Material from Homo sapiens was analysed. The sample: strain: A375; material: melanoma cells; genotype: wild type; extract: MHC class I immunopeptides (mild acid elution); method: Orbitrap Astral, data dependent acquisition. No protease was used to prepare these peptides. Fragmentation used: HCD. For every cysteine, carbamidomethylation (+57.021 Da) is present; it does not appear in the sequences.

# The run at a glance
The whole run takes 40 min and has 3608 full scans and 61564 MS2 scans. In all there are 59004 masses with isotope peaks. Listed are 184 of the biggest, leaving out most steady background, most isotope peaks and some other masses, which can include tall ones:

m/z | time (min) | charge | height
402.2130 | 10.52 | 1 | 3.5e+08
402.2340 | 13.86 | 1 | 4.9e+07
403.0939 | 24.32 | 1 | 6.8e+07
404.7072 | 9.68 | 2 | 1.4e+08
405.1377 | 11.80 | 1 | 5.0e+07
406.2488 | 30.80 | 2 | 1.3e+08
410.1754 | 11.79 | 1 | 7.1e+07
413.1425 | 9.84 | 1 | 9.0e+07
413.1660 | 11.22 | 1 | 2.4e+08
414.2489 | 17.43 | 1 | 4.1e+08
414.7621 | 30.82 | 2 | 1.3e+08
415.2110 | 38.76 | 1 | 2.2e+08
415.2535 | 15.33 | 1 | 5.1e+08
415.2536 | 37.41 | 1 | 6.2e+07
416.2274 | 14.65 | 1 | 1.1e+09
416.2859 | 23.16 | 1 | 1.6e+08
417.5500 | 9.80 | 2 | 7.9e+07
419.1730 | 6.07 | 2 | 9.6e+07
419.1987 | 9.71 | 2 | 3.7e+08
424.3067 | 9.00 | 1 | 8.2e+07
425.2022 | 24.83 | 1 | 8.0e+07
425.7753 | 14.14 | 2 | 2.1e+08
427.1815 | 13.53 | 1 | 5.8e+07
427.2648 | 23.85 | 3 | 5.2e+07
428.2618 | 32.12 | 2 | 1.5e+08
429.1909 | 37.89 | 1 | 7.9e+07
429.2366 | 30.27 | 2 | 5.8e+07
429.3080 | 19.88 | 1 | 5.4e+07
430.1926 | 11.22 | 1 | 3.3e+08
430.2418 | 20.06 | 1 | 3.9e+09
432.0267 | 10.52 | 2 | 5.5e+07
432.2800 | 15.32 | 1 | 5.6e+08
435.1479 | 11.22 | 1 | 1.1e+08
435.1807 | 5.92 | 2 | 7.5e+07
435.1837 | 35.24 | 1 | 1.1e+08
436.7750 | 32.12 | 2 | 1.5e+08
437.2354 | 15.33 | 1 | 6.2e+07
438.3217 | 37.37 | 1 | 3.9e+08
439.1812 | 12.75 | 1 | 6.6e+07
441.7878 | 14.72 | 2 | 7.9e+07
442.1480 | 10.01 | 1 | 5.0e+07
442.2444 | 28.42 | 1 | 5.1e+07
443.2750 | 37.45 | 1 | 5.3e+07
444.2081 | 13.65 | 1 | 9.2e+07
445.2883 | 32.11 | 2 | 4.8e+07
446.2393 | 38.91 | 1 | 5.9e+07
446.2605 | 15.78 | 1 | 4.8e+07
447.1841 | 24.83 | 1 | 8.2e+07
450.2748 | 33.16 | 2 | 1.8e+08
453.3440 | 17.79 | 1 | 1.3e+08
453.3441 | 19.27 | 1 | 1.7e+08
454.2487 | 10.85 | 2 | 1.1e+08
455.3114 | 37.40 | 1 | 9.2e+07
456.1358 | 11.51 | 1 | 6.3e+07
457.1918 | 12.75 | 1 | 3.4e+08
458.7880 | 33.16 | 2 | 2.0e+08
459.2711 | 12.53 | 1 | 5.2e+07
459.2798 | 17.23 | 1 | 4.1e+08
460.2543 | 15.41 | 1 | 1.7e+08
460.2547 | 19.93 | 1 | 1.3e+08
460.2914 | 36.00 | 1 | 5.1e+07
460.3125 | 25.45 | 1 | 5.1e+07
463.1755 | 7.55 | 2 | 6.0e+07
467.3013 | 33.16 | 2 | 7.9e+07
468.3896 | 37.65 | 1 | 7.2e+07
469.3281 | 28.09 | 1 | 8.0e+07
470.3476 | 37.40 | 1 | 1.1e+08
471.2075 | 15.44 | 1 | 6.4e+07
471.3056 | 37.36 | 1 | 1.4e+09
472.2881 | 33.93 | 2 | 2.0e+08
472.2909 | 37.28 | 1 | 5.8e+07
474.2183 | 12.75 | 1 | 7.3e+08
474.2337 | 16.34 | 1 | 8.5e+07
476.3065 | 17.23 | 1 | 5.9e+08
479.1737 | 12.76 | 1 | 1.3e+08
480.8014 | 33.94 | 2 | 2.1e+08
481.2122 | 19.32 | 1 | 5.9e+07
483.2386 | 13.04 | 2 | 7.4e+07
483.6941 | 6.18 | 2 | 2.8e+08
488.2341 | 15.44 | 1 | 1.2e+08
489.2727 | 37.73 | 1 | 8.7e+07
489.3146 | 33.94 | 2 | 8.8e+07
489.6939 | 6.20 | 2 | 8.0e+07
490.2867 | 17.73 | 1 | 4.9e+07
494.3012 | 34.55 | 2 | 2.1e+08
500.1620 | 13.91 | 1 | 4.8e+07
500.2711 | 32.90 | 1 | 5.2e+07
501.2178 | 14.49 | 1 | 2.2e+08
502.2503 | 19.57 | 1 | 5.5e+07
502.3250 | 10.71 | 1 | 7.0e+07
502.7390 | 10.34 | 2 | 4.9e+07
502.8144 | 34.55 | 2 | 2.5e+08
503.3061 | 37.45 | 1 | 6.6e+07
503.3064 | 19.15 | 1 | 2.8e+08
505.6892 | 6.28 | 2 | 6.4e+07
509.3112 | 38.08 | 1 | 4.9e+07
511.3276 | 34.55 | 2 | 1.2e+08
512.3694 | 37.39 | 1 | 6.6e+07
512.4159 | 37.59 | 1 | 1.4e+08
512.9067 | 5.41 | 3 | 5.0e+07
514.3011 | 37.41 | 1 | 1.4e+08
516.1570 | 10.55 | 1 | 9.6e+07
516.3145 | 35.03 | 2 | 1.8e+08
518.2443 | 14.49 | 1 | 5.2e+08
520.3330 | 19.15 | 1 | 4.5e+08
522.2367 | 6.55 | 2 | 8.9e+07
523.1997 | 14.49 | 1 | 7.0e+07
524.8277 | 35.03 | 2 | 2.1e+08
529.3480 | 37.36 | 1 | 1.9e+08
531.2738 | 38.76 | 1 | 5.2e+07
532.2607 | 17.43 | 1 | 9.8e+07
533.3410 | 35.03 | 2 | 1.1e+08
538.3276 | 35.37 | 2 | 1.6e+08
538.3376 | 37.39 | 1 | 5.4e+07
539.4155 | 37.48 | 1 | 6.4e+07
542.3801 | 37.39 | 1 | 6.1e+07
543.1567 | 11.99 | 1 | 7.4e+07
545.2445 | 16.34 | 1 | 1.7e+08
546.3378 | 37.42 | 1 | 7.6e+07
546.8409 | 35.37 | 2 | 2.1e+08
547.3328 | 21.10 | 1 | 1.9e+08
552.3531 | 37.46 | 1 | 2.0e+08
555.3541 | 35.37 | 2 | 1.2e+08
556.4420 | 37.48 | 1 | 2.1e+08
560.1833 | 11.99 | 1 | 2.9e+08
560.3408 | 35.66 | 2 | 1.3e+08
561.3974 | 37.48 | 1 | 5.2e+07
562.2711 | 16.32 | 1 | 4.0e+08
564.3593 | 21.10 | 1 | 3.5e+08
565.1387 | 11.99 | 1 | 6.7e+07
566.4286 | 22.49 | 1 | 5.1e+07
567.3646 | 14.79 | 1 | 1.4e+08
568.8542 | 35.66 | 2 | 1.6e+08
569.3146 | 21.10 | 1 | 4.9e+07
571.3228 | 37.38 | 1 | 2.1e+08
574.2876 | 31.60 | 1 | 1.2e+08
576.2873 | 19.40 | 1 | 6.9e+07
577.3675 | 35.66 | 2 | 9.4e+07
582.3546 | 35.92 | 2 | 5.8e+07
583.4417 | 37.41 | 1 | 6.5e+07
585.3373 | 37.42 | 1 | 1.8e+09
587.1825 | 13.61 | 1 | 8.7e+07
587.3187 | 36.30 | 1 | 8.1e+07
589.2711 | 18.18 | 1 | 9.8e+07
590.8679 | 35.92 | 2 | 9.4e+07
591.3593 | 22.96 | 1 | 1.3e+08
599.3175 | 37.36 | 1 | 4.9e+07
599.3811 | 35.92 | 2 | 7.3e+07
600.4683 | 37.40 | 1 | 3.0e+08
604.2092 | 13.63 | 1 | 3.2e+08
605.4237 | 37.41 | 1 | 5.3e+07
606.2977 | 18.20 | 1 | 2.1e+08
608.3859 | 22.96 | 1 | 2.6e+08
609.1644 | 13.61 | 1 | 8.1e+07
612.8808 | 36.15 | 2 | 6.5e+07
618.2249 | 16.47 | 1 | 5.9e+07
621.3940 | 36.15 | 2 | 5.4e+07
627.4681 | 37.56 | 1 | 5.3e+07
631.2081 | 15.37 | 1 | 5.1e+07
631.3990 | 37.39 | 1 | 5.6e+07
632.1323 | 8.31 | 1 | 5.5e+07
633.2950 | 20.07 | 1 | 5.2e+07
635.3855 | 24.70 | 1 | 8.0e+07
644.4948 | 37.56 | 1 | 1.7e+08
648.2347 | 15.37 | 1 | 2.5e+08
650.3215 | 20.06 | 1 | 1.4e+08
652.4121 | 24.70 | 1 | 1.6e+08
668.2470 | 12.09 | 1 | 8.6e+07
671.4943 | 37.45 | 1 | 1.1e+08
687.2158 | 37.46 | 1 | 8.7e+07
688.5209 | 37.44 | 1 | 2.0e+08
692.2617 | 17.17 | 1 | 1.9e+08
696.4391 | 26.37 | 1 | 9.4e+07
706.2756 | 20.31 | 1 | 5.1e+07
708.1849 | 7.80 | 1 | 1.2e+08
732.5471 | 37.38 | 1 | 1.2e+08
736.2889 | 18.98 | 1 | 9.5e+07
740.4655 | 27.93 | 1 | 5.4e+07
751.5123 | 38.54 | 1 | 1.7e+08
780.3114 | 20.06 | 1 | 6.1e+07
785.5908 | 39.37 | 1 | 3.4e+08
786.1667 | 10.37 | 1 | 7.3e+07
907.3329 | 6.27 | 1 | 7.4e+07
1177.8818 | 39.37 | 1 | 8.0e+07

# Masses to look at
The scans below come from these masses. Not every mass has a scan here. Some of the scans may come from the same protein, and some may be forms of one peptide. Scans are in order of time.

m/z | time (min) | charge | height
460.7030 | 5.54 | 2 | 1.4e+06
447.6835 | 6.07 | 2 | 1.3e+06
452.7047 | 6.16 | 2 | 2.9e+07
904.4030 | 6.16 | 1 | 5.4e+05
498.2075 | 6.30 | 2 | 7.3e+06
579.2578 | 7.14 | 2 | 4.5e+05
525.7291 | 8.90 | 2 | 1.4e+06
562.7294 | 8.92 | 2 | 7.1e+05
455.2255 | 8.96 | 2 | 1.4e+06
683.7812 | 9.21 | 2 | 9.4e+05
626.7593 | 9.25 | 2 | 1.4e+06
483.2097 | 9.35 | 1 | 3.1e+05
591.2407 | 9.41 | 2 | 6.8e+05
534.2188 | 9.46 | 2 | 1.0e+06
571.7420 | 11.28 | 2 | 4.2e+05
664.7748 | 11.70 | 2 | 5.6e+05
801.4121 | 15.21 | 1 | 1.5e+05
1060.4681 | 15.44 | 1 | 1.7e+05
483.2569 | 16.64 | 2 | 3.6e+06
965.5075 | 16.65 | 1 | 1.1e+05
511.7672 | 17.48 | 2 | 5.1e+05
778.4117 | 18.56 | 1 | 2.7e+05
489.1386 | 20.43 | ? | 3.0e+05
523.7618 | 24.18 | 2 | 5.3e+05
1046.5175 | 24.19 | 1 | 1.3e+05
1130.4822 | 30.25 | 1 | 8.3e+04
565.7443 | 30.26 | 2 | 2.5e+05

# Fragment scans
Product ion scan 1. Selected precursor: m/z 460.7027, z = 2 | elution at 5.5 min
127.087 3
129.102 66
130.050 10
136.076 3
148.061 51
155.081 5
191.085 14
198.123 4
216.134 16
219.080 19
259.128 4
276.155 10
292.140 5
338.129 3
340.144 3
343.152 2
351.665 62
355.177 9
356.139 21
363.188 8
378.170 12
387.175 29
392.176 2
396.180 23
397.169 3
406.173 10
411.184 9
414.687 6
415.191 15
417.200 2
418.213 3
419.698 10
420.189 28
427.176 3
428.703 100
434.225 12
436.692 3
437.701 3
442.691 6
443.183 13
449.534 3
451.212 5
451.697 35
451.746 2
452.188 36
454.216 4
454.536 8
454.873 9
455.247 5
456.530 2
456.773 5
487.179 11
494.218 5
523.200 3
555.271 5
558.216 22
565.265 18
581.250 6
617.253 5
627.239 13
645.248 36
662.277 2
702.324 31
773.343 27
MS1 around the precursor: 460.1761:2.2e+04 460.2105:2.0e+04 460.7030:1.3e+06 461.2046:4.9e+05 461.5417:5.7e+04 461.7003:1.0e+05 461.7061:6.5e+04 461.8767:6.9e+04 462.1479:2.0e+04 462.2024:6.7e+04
Interpreted peaks:
428.703	prec-CH4SO++
351.665	y(6)++
148.061	y(1)
645.248	b(6)
452.188	prec-NH3++
451.697	prec-H2O++
702.324	y(6)
387.175	b(7)++
773.343	b(7)
558.216	b(5)
356.139	b(3)
219.080	b(2)
565.265	y(5)
216.134	SK internal
191.085	a(2)
627.239	b(6)-H2O
378.170	b(7)-H2O++
434.225	y(4)
487.179	b(4)
276.155	y(2)
130.050	y(1)-H2O
411.184	AHMA internal
363.188	y(3)
581.250	b(6)-CH4SO
292.140	b(3)-CH4SO
494.218	b(5)-CH4SO
155.081	b(2)-CH4SO
617.253	a(6)
198.123	SK-H2O internal
259.128	y(2)-NH3
427.176	HMAS internal
340.144	AHM internal
338.129	b(3)-H2O
418.213	MASK internal
343.152	y(6)-NH3++
417.200	y(4)-NH3
Proposed peptides:
  M[Oxidation]AHMASKE | firm, 99%

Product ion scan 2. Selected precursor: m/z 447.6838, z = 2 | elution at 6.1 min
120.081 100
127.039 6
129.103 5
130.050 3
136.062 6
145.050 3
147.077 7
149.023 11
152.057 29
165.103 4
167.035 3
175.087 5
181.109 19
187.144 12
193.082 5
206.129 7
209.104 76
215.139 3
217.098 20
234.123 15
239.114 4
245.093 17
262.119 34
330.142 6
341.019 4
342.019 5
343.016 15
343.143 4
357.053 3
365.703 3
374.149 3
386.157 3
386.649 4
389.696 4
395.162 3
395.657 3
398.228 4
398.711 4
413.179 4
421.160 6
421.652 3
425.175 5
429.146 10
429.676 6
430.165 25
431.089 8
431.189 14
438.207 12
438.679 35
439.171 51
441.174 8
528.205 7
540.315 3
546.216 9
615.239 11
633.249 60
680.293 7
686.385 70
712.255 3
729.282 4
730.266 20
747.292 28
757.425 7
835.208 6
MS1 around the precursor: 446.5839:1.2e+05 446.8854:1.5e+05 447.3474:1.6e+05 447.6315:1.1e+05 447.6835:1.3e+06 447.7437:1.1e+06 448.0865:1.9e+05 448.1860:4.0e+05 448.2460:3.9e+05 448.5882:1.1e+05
Interpreted peaks:
120.081	immonium F
633.249	y(6)
439.171	prec-NH3++
438.679	prec-H2O++
262.119	b(2)
747.292	y(7)
730.266	y(7)-NH3
245.093	b(2)-NH3
234.123	a(2)
431.189	y(4)
615.239	y(6)-H2O
546.216	y(5)
441.174	SDTH internal
528.205	y(5)-H2O
330.142	y(3)
193.082	y(2)
413.179	y(4)-H2O
386.649	b(7)-NH3++
729.282	y(7)-H2O
239.114	TH internal
395.162	b(7)++
374.149	y(7)++
386.157	b(7)-H2O++
Proposed peptides:
  FNSDTHSS | firm, 99%

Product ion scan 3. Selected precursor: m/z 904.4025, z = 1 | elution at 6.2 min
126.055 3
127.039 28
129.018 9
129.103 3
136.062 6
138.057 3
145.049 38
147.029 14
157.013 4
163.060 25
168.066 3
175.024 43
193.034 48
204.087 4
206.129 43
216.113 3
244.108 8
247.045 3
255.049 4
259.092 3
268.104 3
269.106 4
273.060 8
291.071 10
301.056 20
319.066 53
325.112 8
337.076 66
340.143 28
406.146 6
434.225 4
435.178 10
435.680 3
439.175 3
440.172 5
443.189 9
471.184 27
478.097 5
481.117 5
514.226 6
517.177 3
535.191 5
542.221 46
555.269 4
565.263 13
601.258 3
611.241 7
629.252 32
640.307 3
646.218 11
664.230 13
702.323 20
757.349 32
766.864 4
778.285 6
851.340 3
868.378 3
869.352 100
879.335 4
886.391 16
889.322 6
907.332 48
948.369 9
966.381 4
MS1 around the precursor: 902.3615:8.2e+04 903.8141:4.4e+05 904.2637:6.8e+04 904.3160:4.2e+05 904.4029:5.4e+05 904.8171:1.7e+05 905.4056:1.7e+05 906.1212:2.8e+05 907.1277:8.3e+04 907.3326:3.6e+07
Relative to scan 1, this peptide measures about 16.00 Da lighter. Recurring here: that scan's y(4), y(5) and y(6). Moved by the same mass: scan 1's b(3) to 340.143, b(4) to 471.184, b(5) to 542.221, b(6) to 629.252, b(7) to 757.349.
Interpreted peaks:
542.221	b(5)
629.252	b(6)
757.349	b(7)
340.143	b(3)
471.184	b(4)
702.323	y(6)
886.391	prec-H2O
565.263	y(5)
443.189	a(4)
611.241	b(6)-H2O
514.226	a(5)
434.225	y(4)
601.258	a(6)
Proposed peptides:
  MAHMASKE | firm, 99%

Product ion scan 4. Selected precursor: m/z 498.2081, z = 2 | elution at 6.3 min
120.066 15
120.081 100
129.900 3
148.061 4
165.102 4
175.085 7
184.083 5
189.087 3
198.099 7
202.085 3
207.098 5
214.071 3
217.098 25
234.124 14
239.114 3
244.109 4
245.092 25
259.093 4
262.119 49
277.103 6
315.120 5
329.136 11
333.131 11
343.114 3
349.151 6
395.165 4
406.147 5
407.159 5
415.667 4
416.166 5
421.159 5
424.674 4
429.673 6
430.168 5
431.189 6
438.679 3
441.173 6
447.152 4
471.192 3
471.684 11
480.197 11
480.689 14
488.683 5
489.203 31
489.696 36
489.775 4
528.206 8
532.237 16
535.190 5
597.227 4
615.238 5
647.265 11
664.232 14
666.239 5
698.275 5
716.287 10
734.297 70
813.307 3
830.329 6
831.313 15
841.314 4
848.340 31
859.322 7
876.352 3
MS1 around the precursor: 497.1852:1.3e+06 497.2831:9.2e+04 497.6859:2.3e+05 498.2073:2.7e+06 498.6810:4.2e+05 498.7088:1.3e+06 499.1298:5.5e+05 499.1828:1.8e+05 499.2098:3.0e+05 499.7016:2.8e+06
Compared with scan 2, this peptide measures about 101.05 Da heavier. Recurring here: scan 2's b(2) and b(7)++. Shifted by that mass: that scan's y(3) to 431.189 (y(4) here), y(4) to 532.237 (y(5) here), y(5) to 647.265 (y(6) here), y(6) to 734.297 (y(7) here), y(7) to 848.340 (y(8) here).
Interpreted peaks:
120.081	immonium F
734.297	y(7)
262.119	b(2)
489.696	prec-NH3++
489.203	prec-H2O++
848.340	y(8)
245.092	b(2)-NH3
532.237	y(5)
120.066	y(1)
831.313	y(8)-NH3
234.124	a(2)
647.265	y(6)
716.287	y(7)-H2O
859.322	b(8)-NH3
431.189	y(4)
441.173	SDTH internal
830.329	y(8)-H2O
349.151	b(3)
429.673	b(8)-H2O++
207.098	y(2)
430.168	b(8)-NH3++
415.667	y(8)-H2O++
424.674	y(8)++
447.152	b(4)-NH3
244.109	b(2)-H2O
395.165	b(7)++
239.114	TH internal
438.679	b(8)++
876.352	b(8)
189.087	y(2)-H2O
Proposed peptides:
  FNSDTHSST | firm, 99%

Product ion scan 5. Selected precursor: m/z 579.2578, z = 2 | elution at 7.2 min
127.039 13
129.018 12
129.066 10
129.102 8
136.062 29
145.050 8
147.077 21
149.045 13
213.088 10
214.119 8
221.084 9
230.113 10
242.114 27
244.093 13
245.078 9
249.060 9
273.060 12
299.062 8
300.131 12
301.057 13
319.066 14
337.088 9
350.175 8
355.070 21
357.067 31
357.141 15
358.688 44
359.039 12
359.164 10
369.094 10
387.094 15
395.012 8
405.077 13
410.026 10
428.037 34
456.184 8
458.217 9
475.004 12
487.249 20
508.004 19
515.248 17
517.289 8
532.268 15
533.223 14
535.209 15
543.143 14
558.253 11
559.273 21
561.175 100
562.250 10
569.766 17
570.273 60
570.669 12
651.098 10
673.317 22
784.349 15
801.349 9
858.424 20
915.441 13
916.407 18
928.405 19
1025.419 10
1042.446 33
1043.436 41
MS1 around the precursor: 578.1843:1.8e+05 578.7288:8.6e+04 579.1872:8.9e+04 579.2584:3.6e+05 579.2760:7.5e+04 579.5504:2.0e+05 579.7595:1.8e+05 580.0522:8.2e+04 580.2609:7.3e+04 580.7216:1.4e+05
Interpreted peaks:
1042.446	b(9)
242.114	b(2)
673.317	y(6)
487.249	y(4)
928.405	b(8)
916.407	y(8)
357.141	b(3)
784.349	y(7)-NH3
1025.419	b(9)-NH3
213.088	y(2)-NH3
230.113	y(2)
214.119	a(2)
Proposed peptides:
  [Acetyl]-AQDQGEKENP | firm, 99%

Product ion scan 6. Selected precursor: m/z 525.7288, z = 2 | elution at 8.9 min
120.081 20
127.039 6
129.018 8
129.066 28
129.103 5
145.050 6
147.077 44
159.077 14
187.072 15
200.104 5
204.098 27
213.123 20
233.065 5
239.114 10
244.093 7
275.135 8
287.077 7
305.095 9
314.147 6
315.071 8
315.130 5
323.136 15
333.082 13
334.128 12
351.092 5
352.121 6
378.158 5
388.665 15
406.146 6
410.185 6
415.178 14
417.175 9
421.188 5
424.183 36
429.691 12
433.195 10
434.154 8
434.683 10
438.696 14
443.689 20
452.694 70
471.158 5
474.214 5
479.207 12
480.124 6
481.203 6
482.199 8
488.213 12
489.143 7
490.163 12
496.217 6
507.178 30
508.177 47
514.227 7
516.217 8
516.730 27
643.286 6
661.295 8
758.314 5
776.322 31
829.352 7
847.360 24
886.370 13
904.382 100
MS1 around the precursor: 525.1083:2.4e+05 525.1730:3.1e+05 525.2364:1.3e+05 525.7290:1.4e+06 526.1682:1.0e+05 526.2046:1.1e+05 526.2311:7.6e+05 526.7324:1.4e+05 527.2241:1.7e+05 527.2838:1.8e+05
Interpreted peaks:
904.382	b(9)
452.694	b(9)++
147.077	y(2)
424.183	b(8)++
776.322	b(7)
129.066	y(2)-H2O
204.098	y(3)
847.360	b(8)
120.081	immonium F
443.689	b(9)-H2O++
187.072	DA internal
388.665	b(7)++
159.077	DA-CO internal
415.178	b(8)-H2O++
886.370	b(9)-H2O
488.213	b(10)++
479.207	b(10)-H2O++
239.114	b(2)
275.135	y(4)
661.295	b(6)
244.093	DAG internal
829.352	b(8)-H2O
514.227	b(5)
643.286	b(6)-H2O
496.217	b(5)-H2O
758.314	b(7)-H2O
315.130	DAGA internal
200.104	AGA internal
Proposed peptides:
  THSSTFDAGAG | firm, 99%

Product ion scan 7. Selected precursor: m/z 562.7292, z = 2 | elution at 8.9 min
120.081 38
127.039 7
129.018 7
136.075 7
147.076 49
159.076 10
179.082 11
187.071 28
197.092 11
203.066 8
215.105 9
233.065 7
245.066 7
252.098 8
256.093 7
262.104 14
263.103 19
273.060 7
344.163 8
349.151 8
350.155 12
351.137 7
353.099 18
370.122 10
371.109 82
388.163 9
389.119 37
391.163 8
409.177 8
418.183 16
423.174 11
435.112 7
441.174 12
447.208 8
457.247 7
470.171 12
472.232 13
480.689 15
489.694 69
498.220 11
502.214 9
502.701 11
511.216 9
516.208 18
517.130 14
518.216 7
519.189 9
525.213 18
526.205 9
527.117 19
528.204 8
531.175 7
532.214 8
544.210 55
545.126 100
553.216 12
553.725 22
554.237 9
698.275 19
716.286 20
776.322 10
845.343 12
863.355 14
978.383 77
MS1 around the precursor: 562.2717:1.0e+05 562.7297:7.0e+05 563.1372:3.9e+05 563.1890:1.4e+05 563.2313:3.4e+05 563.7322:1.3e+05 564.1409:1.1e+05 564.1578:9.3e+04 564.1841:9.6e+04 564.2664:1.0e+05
Interpreted peaks:
978.383	b(9)
489.694	b(9)++
147.076	y(2)
120.081	immonium F
553.725	prec-H2O++
716.286	b(7)
698.275	b(7)-H2O
525.213	b(10)++
516.208	b(10)-H2O++
480.689	b(9)-H2O++
863.355	b(8)
262.104	y(3)
845.343	b(8)-H2O
441.174	b(4)
423.174	b(8)-H2O++
528.204	b(5)
391.163	y(4)-H2O
203.066	b(2)
409.177	y(4)
Proposed peptides:
  SDTHSSTFDAG | firm, 99%

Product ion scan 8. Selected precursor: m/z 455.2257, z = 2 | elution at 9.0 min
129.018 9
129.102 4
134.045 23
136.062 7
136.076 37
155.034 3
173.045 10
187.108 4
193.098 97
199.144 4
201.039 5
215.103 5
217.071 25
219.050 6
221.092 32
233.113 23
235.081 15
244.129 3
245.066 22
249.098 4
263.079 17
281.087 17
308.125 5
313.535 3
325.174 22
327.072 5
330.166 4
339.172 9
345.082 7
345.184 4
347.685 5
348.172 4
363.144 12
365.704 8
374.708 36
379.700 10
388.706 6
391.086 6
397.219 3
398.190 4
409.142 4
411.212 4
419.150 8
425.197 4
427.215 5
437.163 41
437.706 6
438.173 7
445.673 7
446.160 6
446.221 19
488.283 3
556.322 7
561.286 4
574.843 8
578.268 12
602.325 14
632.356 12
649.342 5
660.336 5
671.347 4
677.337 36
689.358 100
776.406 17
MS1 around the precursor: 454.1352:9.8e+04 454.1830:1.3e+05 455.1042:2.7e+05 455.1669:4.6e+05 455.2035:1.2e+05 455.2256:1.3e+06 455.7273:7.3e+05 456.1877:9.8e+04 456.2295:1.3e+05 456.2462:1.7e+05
Interpreted peaks:
689.358	y(6)
193.098	a(2)
136.076	immonium Y
677.337	b(6)
221.092	b(2)
233.113	y(2)
134.045	y(1)
446.221	prec-H2O++
776.406	b(7)
602.325	y(5)
578.268	b(5)
379.700	b(7)-H2O++
339.172	b(6)++
388.706	b(7)++
649.342	a(6)
308.125	b(3)
215.103	y(2)-H2O
330.166	b(6)-H2O++
345.184	y(6)++
671.347	y(6)-H2O
199.144	VV internal
488.283	y(4)
Proposed peptides:
  GYSNRVVD | firm, 99%

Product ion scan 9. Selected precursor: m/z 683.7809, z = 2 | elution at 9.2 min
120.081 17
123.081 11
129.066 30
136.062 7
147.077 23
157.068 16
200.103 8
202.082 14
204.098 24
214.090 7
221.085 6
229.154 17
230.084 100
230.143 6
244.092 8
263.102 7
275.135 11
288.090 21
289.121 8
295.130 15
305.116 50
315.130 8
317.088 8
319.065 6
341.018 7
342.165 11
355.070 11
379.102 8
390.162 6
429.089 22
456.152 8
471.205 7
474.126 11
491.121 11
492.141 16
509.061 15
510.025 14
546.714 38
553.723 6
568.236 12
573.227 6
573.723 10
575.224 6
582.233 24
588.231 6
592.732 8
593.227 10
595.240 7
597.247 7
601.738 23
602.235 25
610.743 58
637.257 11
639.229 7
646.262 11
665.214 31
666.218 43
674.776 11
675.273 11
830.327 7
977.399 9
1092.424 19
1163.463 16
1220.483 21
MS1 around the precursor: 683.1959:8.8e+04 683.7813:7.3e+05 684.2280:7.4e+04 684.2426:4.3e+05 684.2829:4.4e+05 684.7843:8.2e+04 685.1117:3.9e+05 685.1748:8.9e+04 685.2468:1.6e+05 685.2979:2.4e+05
Compared with scan 7, the neutral mass is about 242.10 Da heavier. Recurring here: that scan's y(2). Shifted by that mass, divided by the ion's charge: that scan's b(9) to 1220.483 (b(12) here), b(9)++ to 610.743 (b(12)++ here), b(10)++ to 646.262 (b(13)++ here).
Interpreted peaks:
610.743	b(12)++
546.714	b(10)++
129.066	y(2)-H2O
602.235	b(12)-NH3++
582.233	b(11)++
204.098	y(3)
147.077	y(2)
601.738	b(12)-H2O++
1220.483	b(12)
1092.424	b(10)
120.081	immonium F
1163.463	b(11)
202.082	b(2)
646.262	b(13)++
675.273	prec-H2O++ 13C
674.776	prec-H2O++
637.257	b(13)-H2O++
275.135	y(4)
573.723	b(11)-NH3++
977.399	b(9)
244.092	DAG internal
315.130	DAGA internal
200.103	AGA internal
830.327	b(8)
573.227	b(11)-H2O++
390.162	y(5)
Proposed peptides:
  NSDTHSSTFDAGAG | firm, 98%

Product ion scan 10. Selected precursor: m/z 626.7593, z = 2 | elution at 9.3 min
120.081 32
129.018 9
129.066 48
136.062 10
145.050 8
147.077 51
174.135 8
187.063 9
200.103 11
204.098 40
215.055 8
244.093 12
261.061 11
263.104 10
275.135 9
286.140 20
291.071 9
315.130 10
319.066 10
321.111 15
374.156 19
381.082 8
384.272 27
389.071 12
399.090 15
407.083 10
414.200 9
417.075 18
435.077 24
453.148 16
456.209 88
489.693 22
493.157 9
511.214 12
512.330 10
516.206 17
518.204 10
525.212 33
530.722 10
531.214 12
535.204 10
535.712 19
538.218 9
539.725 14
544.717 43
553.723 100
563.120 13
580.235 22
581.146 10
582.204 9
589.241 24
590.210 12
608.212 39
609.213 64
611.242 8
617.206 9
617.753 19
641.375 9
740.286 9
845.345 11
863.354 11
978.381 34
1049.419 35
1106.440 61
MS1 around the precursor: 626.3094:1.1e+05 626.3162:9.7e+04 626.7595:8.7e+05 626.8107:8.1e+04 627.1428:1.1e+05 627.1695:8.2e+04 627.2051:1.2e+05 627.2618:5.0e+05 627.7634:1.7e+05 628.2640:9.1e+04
Compared with scan 9, the neutral mass is about 114.04 Da lighter. Shared peaks include scan 9's y(2), y(3) and y(4). Moved by the same mass, divided by the ion's charge: that scan's b(9) to 863.354 (b(8) here), b(10) to 978.381 (b(9) here), b(10)++ to 489.693 (b(9)++ here), b(11) to 1049.419 (b(10) here), b(11)++ to 525.212 (b(10)++ here).
Interpreted peaks:
553.723	b(11)++
1106.440	b(11)
147.077	y(2)
129.066	y(2)-H2O
544.717	b(11)-H2O++
204.098	y(3)
1049.419	b(10)
978.381	b(9)
525.212	b(10)++
120.081	immonium F
589.241	b(12)++
580.235	b(12)-H2O++
489.693	b(9)++
617.753	prec-H2O++
516.206	b(10)-H2O++
244.093	DAG internal
863.354	b(8)
200.103	AGA internal
845.345	b(8)-H2O
263.104	FD internal
315.130	DAGA internal
275.135	y(4)
Proposed peptides:
  SDTHSSTFDAGAG | good, 90%

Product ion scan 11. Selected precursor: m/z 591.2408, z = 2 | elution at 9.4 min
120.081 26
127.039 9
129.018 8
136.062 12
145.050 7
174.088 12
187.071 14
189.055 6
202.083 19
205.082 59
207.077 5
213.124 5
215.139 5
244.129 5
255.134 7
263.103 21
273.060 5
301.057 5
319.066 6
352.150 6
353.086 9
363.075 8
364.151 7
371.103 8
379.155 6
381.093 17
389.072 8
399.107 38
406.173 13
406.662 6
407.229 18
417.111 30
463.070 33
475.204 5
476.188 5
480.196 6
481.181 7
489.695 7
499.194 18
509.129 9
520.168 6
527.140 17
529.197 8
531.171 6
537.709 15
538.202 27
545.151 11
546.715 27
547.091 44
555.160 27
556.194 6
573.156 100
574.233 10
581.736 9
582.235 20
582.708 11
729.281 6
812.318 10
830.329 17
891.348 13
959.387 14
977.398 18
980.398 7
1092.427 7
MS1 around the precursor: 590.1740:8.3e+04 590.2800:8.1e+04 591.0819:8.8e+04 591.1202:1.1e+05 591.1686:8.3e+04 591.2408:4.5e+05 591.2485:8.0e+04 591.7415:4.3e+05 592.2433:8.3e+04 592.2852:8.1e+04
Relative to scan 9, this peptide measures about 185.08 Da lighter. Shared peaks include that scan's b(2), b(8), b(9), b(10) and b(10)++. Moved by the same mass: that scan's y(5) to 205.082 (y(2) here).
Interpreted peaks:
205.082	y(2)
538.202	b(10)-NH3++
546.715	b(10)++
120.081	immonium F
582.235	prec-H2O++
202.083	b(2)
977.398	b(9)
830.329	b(8)
537.709	b(10)-H2O++
959.387	b(9)-H2O
187.071	y(2)-H2O
174.088	a(2)
812.318	b(8)-H2O
1092.427	b(10)
980.398	y(9)
364.151	TFD internal
352.150	y(3)
406.662	b(8)-H2O++
729.281	b(7)
480.196	b(9)-H2O++
Proposed peptides:
  NSDTHSSTFDA | firm, 99%

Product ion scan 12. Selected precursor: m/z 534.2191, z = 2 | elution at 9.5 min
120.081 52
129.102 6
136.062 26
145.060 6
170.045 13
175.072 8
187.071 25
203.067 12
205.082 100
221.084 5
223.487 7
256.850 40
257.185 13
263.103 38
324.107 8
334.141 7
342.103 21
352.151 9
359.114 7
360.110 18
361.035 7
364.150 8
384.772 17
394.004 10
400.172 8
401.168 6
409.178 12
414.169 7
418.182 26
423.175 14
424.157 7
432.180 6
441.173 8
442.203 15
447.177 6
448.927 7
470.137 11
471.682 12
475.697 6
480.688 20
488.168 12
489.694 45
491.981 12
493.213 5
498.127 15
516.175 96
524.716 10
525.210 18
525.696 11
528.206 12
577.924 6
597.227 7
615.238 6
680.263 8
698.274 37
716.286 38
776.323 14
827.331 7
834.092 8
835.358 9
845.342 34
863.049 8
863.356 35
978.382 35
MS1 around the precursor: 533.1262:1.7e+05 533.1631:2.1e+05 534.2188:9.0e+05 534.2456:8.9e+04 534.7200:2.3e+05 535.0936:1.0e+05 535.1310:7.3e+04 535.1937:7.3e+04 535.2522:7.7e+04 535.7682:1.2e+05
Against scan 7, this peptide measures about 57.02 Da lighter. Shared peaks include that scan's b(2), b(4), b(5), b(7), b(8), b(9) and b(9)++. Moved by the same mass: that scan's y(3) to 205.082 (y(2) here), y(4) to 352.151 (y(3) here).
Interpreted peaks:
205.082	y(2)
120.081	immonium F
489.694	b(9)++
263.103	FD internal
716.286	b(7)
698.274	b(7)-H2O
978.382	b(9)
863.356	b(8)
845.342	b(8)-H2O
187.071	y(2)-H2O
480.688	b(9)-H2O++
525.210	prec-H2O++
423.175	b(8)-H2O++
528.206	b(5)
203.067	b(2)
835.358	a(8)
352.151	y(3)
175.072	a(2)
441.173	b(4)
364.150	TFD internal
597.227	b(6)-H2O
334.141	y(3)-H2O
432.180	b(8)++
615.238	b(6)
Proposed peptides:
  SDTHSSTFDA | firm, 99%

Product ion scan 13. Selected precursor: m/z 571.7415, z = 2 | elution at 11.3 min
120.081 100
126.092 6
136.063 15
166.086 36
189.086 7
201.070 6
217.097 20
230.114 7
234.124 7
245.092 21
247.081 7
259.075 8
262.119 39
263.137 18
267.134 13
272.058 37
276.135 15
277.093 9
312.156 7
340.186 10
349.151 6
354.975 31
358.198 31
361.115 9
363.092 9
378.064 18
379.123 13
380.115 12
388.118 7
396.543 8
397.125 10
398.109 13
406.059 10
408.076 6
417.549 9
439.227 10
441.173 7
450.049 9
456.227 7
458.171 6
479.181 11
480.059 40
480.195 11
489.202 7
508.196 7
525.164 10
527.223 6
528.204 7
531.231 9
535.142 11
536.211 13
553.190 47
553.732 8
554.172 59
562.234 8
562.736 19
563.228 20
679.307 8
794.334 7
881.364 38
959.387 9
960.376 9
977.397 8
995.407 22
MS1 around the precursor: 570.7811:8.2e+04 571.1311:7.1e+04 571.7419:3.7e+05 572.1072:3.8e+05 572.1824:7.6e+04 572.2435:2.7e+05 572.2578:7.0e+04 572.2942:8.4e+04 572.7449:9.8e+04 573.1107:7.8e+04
Against scan 4, this peptide measures about 147.07 Da heavier. The peaks in common include scan 4's b(2) and b(3). Shifted by that mass: that scan's y(1) to 267.134 (y(2) here), y(5) to 679.307 (y(6) here), y(6) to 794.334 (y(7) here), y(7) to 881.364 (y(8) here), y(8) to 995.407 (y(9) here).
Interpreted peaks:
120.081	immonium F
262.119	b(2)
881.364	y(8)
166.086	y(1)
995.407	y(9)
245.092	b(2)-NH3
563.228	prec-NH3++
562.736	prec-H2O++
267.134	y(2)
480.195	b(9)-H2O++
959.387	b(9)-H2O
960.376	b(9)-NH3
977.397	b(9)
679.307	y(6)
441.173	SDTH internal
794.334	y(7)
489.202	b(9)++
234.124	a(2)
349.151	b(3)
Proposed peptides:
  FNSDTHSSTF | firm, 99%

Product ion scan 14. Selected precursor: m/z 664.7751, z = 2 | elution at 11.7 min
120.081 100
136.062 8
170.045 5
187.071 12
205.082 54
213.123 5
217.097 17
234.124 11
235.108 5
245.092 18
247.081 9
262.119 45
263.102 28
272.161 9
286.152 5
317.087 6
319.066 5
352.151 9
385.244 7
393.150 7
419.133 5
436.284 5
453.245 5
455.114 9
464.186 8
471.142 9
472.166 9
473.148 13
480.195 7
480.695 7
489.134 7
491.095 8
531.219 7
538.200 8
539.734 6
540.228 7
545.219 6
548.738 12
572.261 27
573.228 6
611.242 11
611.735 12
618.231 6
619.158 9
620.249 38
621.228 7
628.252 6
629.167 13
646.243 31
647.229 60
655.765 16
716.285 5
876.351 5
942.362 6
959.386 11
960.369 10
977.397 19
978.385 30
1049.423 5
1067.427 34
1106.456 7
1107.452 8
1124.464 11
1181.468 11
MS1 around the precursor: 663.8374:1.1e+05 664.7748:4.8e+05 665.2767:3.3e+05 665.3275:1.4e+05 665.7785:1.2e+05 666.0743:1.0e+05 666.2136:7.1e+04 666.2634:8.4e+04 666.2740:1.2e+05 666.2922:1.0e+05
Against scan 11, this peptide measures about 147.07 Da heavier. Recurring here: that scan's y(2) and y(3). Moved by the same mass, divided by the ion's charge: scan 11's b(7) to 876.351 (b(8) here), b(8) to 977.397 (b(9) here), b(9) to 1124.464 (b(10) here), b(10)++ to 620.249 (b(11)++ here).
Interpreted peaks:
120.081	immonium F
205.082	y(2)
262.119	b(2)
620.249	b(11)++
1067.427	y(10)
263.102	FD internal
977.397	b(9)
245.092	b(2)-NH3
655.765	prec-H2O++
187.071	y(2)-H2O
611.735	b(11)-NH3++
1124.464	b(10)
959.386	b(9)-H2O
1181.468	y(11)
234.124	a(2)
611.242	b(11)-H2O++
960.369	b(9)-NH3
352.151	y(3)
1107.452	b(10)-H2O 13C
480.695	b(9)-H2O++ 13C
1106.456	b(10)-H2O
540.228	y(5)
480.195	b(9)-H2O++
876.351	b(8)
235.108	FD-CO internal
1049.423	y(10)-H2O
Proposed peptides:
  FNSDTHSSTFDA | firm, 99%

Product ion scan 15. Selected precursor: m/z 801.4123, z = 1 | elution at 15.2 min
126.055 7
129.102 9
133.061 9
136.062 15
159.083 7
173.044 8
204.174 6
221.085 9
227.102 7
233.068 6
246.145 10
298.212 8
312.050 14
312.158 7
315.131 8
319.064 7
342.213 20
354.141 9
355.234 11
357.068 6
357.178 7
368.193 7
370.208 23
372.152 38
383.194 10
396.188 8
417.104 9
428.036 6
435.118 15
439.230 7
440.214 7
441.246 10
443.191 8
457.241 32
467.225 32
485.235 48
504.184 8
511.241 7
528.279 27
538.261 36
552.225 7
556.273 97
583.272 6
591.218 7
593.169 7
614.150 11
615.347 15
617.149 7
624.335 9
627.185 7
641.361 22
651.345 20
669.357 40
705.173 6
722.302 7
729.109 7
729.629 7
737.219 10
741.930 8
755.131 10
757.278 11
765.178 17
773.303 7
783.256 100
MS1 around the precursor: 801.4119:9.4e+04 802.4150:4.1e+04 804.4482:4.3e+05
Interpreted peaks:
556.273	b(7)
485.235	b(6)
669.357	b(8)
372.152	b(5)
538.261	b(7)-H2O
467.225	b(6)-H2O
457.241	a(6)
528.279	a(7)
641.361	a(8)
651.345	b(8)-H2O
615.347	y(7)
355.234	GIAL internal
246.145	y(2)
133.061	y(1)
354.141	b(5)-H2O
315.131	b(4)
298.212	IAL internal
Proposed peptides:
  DAGAGIALN | firm, 99%

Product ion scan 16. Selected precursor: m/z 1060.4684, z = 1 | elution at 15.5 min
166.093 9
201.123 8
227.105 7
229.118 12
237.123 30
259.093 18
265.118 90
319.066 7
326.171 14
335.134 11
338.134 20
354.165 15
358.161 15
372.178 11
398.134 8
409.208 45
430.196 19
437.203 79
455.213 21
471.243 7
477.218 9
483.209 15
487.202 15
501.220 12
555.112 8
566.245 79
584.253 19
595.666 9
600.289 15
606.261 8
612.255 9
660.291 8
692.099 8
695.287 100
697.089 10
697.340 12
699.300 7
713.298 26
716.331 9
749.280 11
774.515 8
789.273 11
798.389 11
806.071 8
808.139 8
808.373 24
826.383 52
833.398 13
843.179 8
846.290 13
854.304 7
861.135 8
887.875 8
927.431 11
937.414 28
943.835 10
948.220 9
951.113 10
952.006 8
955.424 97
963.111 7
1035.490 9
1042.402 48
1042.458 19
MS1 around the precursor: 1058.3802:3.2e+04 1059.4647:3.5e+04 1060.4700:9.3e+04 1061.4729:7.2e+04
Interpreted peaks:
695.287	b(6)-H2O
955.424	b(8)
437.203	b(4)-H2O
566.245	b(5)-H2O
826.383	b(7)
937.414	b(8)-H2O
713.298	b(6)
808.373	b(7)-H2O
455.213	b(4)
584.253	b(5)
1042.458	prec-H2O
259.093	EE internal
358.161	EVE internal
354.165	EEL-H2O internal
487.202	EVEE internal
326.171	PEV internal
229.118	EV internal
501.220	EELE internal
697.340	PEVEEL internal
372.178	EEL internal
798.389	a(7)
927.431	a(8)
477.218	y(4)
606.261	y(5)
201.123	EV-CO internal
471.243	VEEL internal
227.105	b(2)
Proposed peptides:
  EPEVEELES | firm, 99%

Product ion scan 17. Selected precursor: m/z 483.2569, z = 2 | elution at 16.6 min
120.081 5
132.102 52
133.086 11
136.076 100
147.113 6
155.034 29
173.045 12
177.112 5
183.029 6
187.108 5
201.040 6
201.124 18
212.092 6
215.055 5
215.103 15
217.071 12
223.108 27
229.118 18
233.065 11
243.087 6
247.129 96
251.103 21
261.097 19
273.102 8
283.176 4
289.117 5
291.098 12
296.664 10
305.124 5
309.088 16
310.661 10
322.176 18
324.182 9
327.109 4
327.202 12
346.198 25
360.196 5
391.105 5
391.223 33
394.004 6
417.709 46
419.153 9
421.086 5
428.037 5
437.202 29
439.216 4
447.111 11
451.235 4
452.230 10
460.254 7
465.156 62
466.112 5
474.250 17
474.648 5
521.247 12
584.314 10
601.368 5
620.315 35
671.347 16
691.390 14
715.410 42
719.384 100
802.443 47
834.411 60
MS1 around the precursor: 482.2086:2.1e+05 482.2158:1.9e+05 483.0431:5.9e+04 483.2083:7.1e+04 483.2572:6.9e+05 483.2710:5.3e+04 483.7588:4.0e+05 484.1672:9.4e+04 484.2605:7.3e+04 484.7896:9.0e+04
Interpreted peaks:
719.384	b(6)
136.076	immonium Y
247.129	y(2)
834.411	b(7)
132.102	y(1)
802.443	y(7)
417.709	b(7)++
715.410	y(6)
620.315	b(5)
223.108	a(2)
346.198	y(3)
251.103	b(2)
229.118	y(2)-H2O
474.250	prec-H2O++
215.103	VD internal
691.390	a(6)
521.247	b(4)
310.661	b(5)++
187.108	VD-CO internal
601.368	y(5)
360.196	b(6)++
Proposed peptides:
  YSNRVVDL | firm, 99%

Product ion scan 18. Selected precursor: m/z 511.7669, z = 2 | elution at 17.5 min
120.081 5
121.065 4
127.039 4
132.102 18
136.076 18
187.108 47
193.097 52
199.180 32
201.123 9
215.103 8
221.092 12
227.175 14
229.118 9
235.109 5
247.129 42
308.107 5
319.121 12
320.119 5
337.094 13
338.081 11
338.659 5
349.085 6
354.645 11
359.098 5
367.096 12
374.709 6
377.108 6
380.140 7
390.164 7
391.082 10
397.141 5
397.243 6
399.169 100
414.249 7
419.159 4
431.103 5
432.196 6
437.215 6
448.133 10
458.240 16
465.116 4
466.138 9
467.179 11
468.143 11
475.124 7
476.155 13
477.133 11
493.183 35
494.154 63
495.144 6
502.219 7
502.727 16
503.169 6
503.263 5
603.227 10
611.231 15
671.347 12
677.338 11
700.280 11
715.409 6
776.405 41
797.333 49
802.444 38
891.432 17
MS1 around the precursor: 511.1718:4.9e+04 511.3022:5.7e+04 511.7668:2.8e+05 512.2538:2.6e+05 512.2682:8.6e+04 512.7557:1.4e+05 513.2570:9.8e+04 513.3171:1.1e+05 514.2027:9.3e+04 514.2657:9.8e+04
Compared with scan 17, the neutral mass is about 57.02 Da heavier. Recurring here: that scan's y(1), y(2), y(6) and y(7). Moved by the same mass: scan 17's b(5) to 677.338 (b(6) here), b(6) to 776.405 (b(7) here), b(7) to 891.432 (b(8) here).
Interpreted peaks:
193.097	a(2)
247.129	y(2)
776.405	b(7)
802.444	y(7)
136.076	immonium Y
132.102	y(1)
891.432	b(8)
221.092	b(2)
677.338	b(6)
229.118	y(2)-H2O
437.215	b(8)-H2O++
715.409	y(6)
Proposed peptides:
  GYSNRVVDL | firm, 99%

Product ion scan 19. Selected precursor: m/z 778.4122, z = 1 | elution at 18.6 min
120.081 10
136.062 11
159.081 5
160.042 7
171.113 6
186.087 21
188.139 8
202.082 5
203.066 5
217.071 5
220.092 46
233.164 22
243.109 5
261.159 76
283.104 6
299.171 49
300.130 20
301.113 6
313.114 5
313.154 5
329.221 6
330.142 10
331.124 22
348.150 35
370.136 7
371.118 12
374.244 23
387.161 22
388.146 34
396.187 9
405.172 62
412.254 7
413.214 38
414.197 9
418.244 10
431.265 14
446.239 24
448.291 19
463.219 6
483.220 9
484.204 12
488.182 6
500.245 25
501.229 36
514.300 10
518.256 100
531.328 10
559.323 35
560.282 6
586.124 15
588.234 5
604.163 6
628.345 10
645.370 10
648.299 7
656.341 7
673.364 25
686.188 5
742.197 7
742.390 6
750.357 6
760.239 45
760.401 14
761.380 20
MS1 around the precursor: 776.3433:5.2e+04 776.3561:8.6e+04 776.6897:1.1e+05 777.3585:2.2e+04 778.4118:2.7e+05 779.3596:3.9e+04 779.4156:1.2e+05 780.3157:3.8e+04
Interpreted peaks:
518.256	y(5)
261.159	b(2)
405.172	y(4)
299.171	LNA internal
220.092	y(2)
501.229	y(5)-NH3
559.323	b(5)
388.146	y(4)-NH3
500.245	y(5)-H2O
374.244	b(3)
233.164	a(2)
387.161	y(4)-H2O
186.087	NA internal
761.380	prec-NH3
760.401	prec-H2O
120.081	immonium F
628.345	b(6)-H2O
531.328	a(5)
412.254	LLNA internal
202.082	y(2)-H2O
Proposed peptides:
  FLLNASN | tentative, 40%
  FIINANS | speculative, 25%
  none of these | speculative, 35%
The evidence is split between these peptides.

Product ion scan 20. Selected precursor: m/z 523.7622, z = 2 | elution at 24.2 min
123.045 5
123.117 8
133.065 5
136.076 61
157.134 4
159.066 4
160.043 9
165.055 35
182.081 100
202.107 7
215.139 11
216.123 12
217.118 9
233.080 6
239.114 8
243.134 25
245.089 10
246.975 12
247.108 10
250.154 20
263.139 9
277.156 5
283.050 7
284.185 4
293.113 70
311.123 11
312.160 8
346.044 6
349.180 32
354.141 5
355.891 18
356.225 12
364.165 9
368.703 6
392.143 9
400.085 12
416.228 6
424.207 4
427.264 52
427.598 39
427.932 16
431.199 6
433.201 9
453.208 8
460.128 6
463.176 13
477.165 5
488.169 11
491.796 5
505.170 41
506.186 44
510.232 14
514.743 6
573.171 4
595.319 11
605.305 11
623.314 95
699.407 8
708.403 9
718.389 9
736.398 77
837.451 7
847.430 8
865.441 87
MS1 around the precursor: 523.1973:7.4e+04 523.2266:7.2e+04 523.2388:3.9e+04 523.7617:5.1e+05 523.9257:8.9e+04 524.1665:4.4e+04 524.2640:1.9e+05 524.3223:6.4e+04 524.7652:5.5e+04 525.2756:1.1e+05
Interpreted peaks:
182.081	y(1)
623.314	b(6)
865.441	b(8)
736.398	b(7)
293.113	y(2)-H2O
136.076	immonium Y
243.134	LE internal
510.232	b(5)
215.139	LE-CO internal
605.305	b(6)-H2O
311.123	y(2)
595.319	a(6)
718.389	b(7)-H2O
708.403	a(7)
453.208	b(4)
239.114	b(2)
847.430	b(8)-H2O
312.160	b(6)++
837.451	a(8)
368.703	b(7)++
354.141	b(3)
424.207	y(3)
Proposed peptides:
  HTDVGLLEY | firm, 99%

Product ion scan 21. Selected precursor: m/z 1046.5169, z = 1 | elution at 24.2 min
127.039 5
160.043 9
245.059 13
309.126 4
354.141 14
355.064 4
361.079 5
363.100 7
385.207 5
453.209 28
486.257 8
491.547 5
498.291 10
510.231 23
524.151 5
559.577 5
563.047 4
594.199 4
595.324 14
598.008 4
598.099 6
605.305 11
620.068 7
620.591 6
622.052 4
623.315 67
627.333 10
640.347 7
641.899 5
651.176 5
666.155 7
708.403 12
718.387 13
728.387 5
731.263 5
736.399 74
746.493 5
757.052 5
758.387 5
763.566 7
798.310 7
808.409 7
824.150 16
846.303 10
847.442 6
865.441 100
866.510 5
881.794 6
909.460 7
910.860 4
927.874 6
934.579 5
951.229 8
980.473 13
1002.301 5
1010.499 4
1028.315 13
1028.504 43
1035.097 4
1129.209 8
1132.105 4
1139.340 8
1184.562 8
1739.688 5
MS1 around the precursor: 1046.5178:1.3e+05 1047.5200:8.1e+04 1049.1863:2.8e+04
Same neutral mass as scan 20, at another charge and at about the same time. Shared peaks include that scan's b(3), b(4), b(5), b(6), b(7) and b(8).
Interpreted peaks:
865.441	b(8)
736.399	b(7)
623.315	b(6)
1028.504	prec-H2O
453.209	b(4)
510.231	b(5)
595.324	a(6)
354.141	b(3)
718.387	b(7)-H2O
708.403	a(7)
605.305	b(6)-H2O
909.460	y(8)
808.409	y(7)
385.207	DVGL internal
Proposed peptides:
  HTDVGLLEY | firm, 99%

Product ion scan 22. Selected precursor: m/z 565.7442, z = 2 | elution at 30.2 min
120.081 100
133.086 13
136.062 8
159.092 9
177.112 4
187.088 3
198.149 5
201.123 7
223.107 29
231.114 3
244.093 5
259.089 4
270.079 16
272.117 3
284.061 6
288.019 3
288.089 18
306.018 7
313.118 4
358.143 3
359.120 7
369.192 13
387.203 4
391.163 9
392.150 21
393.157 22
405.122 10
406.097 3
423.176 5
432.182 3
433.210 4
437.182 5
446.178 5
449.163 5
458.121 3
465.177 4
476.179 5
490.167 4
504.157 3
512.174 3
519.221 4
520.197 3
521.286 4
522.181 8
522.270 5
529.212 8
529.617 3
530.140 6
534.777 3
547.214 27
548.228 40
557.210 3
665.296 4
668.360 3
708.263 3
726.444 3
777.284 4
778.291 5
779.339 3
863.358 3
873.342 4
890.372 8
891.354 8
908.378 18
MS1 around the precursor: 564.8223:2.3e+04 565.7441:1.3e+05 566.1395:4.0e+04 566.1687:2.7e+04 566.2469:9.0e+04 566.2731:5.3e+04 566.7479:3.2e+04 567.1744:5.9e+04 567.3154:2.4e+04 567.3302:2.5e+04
Interpreted peaks:
120.081	immonium F
223.107	y(2)
908.378	b(7)
369.192	b(3)-H2O
159.092	immonium W
391.163	NEF internal
890.372	b(7)-H2O
522.181	YDNE internal
891.354	b(7)-NH3
359.120	DNE internal
201.123	b(2)
449.163	y(4)-NH3
437.182	SWY internal
387.203	b(3)
665.296	b(5)
465.177	WYD internal
779.339	b(6)
Proposed peptides:
  ISWYDNEFG | firm, 98%

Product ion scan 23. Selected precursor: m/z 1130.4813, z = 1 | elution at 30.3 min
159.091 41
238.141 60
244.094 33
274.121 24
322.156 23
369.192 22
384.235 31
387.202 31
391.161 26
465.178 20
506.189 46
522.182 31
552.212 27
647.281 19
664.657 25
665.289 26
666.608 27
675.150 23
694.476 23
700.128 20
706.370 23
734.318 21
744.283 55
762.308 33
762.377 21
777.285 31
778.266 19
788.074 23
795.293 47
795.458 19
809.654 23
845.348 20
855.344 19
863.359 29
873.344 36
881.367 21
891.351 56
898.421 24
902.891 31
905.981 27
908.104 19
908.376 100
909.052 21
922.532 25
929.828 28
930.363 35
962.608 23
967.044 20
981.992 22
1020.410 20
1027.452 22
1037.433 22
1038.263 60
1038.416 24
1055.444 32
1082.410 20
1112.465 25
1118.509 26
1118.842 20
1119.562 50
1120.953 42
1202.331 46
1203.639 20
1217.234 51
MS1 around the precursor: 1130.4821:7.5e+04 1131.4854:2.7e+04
Same neutral mass as scan 22, in a different charge state and at about the same time. Recurring here: scan 22's b(3), b(5) and b(7).
Interpreted peaks:
908.376	b(7)
891.351	b(7)-NH3
744.283	y(6)
506.189	DNEF internal
159.091	immonium W
930.363	y(7)
762.308	b(6)-NH3
1055.444	b(8)
387.202	b(3)
522.182	YDNE internal
665.289	b(5)
391.161	NEF internal
1112.465	prec-H2O
1038.416	b(8)-NH3
1027.452	a(8)
1037.433	b(8)-H2O
465.178	WYD internal
647.281	b(5)-H2O
Proposed peptides:
  ISWYDNEFG | firm, 99%

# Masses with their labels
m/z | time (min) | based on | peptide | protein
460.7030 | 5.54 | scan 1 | M[Oxidation]AHMASKE | GAPDH
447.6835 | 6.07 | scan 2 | FNSDTHSS | GAPDH
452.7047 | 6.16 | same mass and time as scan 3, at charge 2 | MAHMASKE | GAPDH
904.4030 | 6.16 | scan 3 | MAHMASKE | GAPDH
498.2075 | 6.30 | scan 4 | FNSDTHSST | GAPDH
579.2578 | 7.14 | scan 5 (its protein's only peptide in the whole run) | [Acetyl]-AQDQGEKENP | RPL11 (rests on one peptide)
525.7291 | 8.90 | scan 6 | THSSTFDAGAG | GAPDH
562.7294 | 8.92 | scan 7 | SDTHSSTFDAG | GAPDH
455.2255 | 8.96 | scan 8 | GYSNRVVD | GAPDH
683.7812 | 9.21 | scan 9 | NSDTHSSTFDAGAG | GAPDH
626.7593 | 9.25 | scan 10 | SDTHSSTFDAGAG | GAPDH
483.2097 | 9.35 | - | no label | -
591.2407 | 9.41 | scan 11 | NSDTHSSTFDA | GAPDH
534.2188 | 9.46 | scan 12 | SDTHSSTFDA | GAPDH
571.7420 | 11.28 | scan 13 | FNSDTHSSTF | GAPDH
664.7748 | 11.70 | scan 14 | FNSDTHSSTFDA | GAPDH
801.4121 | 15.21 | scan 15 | DAGAGIALN | GAPDH
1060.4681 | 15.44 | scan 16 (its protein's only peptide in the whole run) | EPEVEELES | FCRLB (rests on one peptide)
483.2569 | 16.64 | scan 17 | YSNRVVDL | GAPDH
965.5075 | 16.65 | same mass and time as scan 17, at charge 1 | YSNRVVDL | GAPDH
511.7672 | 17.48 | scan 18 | GYSNRVVDL | GAPDH
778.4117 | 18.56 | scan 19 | FLLNASN (only a guess) | -
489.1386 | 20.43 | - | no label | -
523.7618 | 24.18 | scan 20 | HTDVGLLEY | NCOR2
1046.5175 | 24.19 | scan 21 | HTDVGLLEY | NCOR2
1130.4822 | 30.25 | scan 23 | ISWYDNEFG | GAPDH
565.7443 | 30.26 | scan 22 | ISWYDNEFG | GAPDH

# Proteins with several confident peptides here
- Scans 1, 2, 3, 4, 6, 7, 8, 9, 10, 11, 12, 13, 14, 15, 17, 18, 22 and 23: 16 peptides of Glyceraldehyde-3-phosphate dehydrogenase (GAPDH, P04406). These scans cover residues 286-304 and 311-335 of its 335 residues.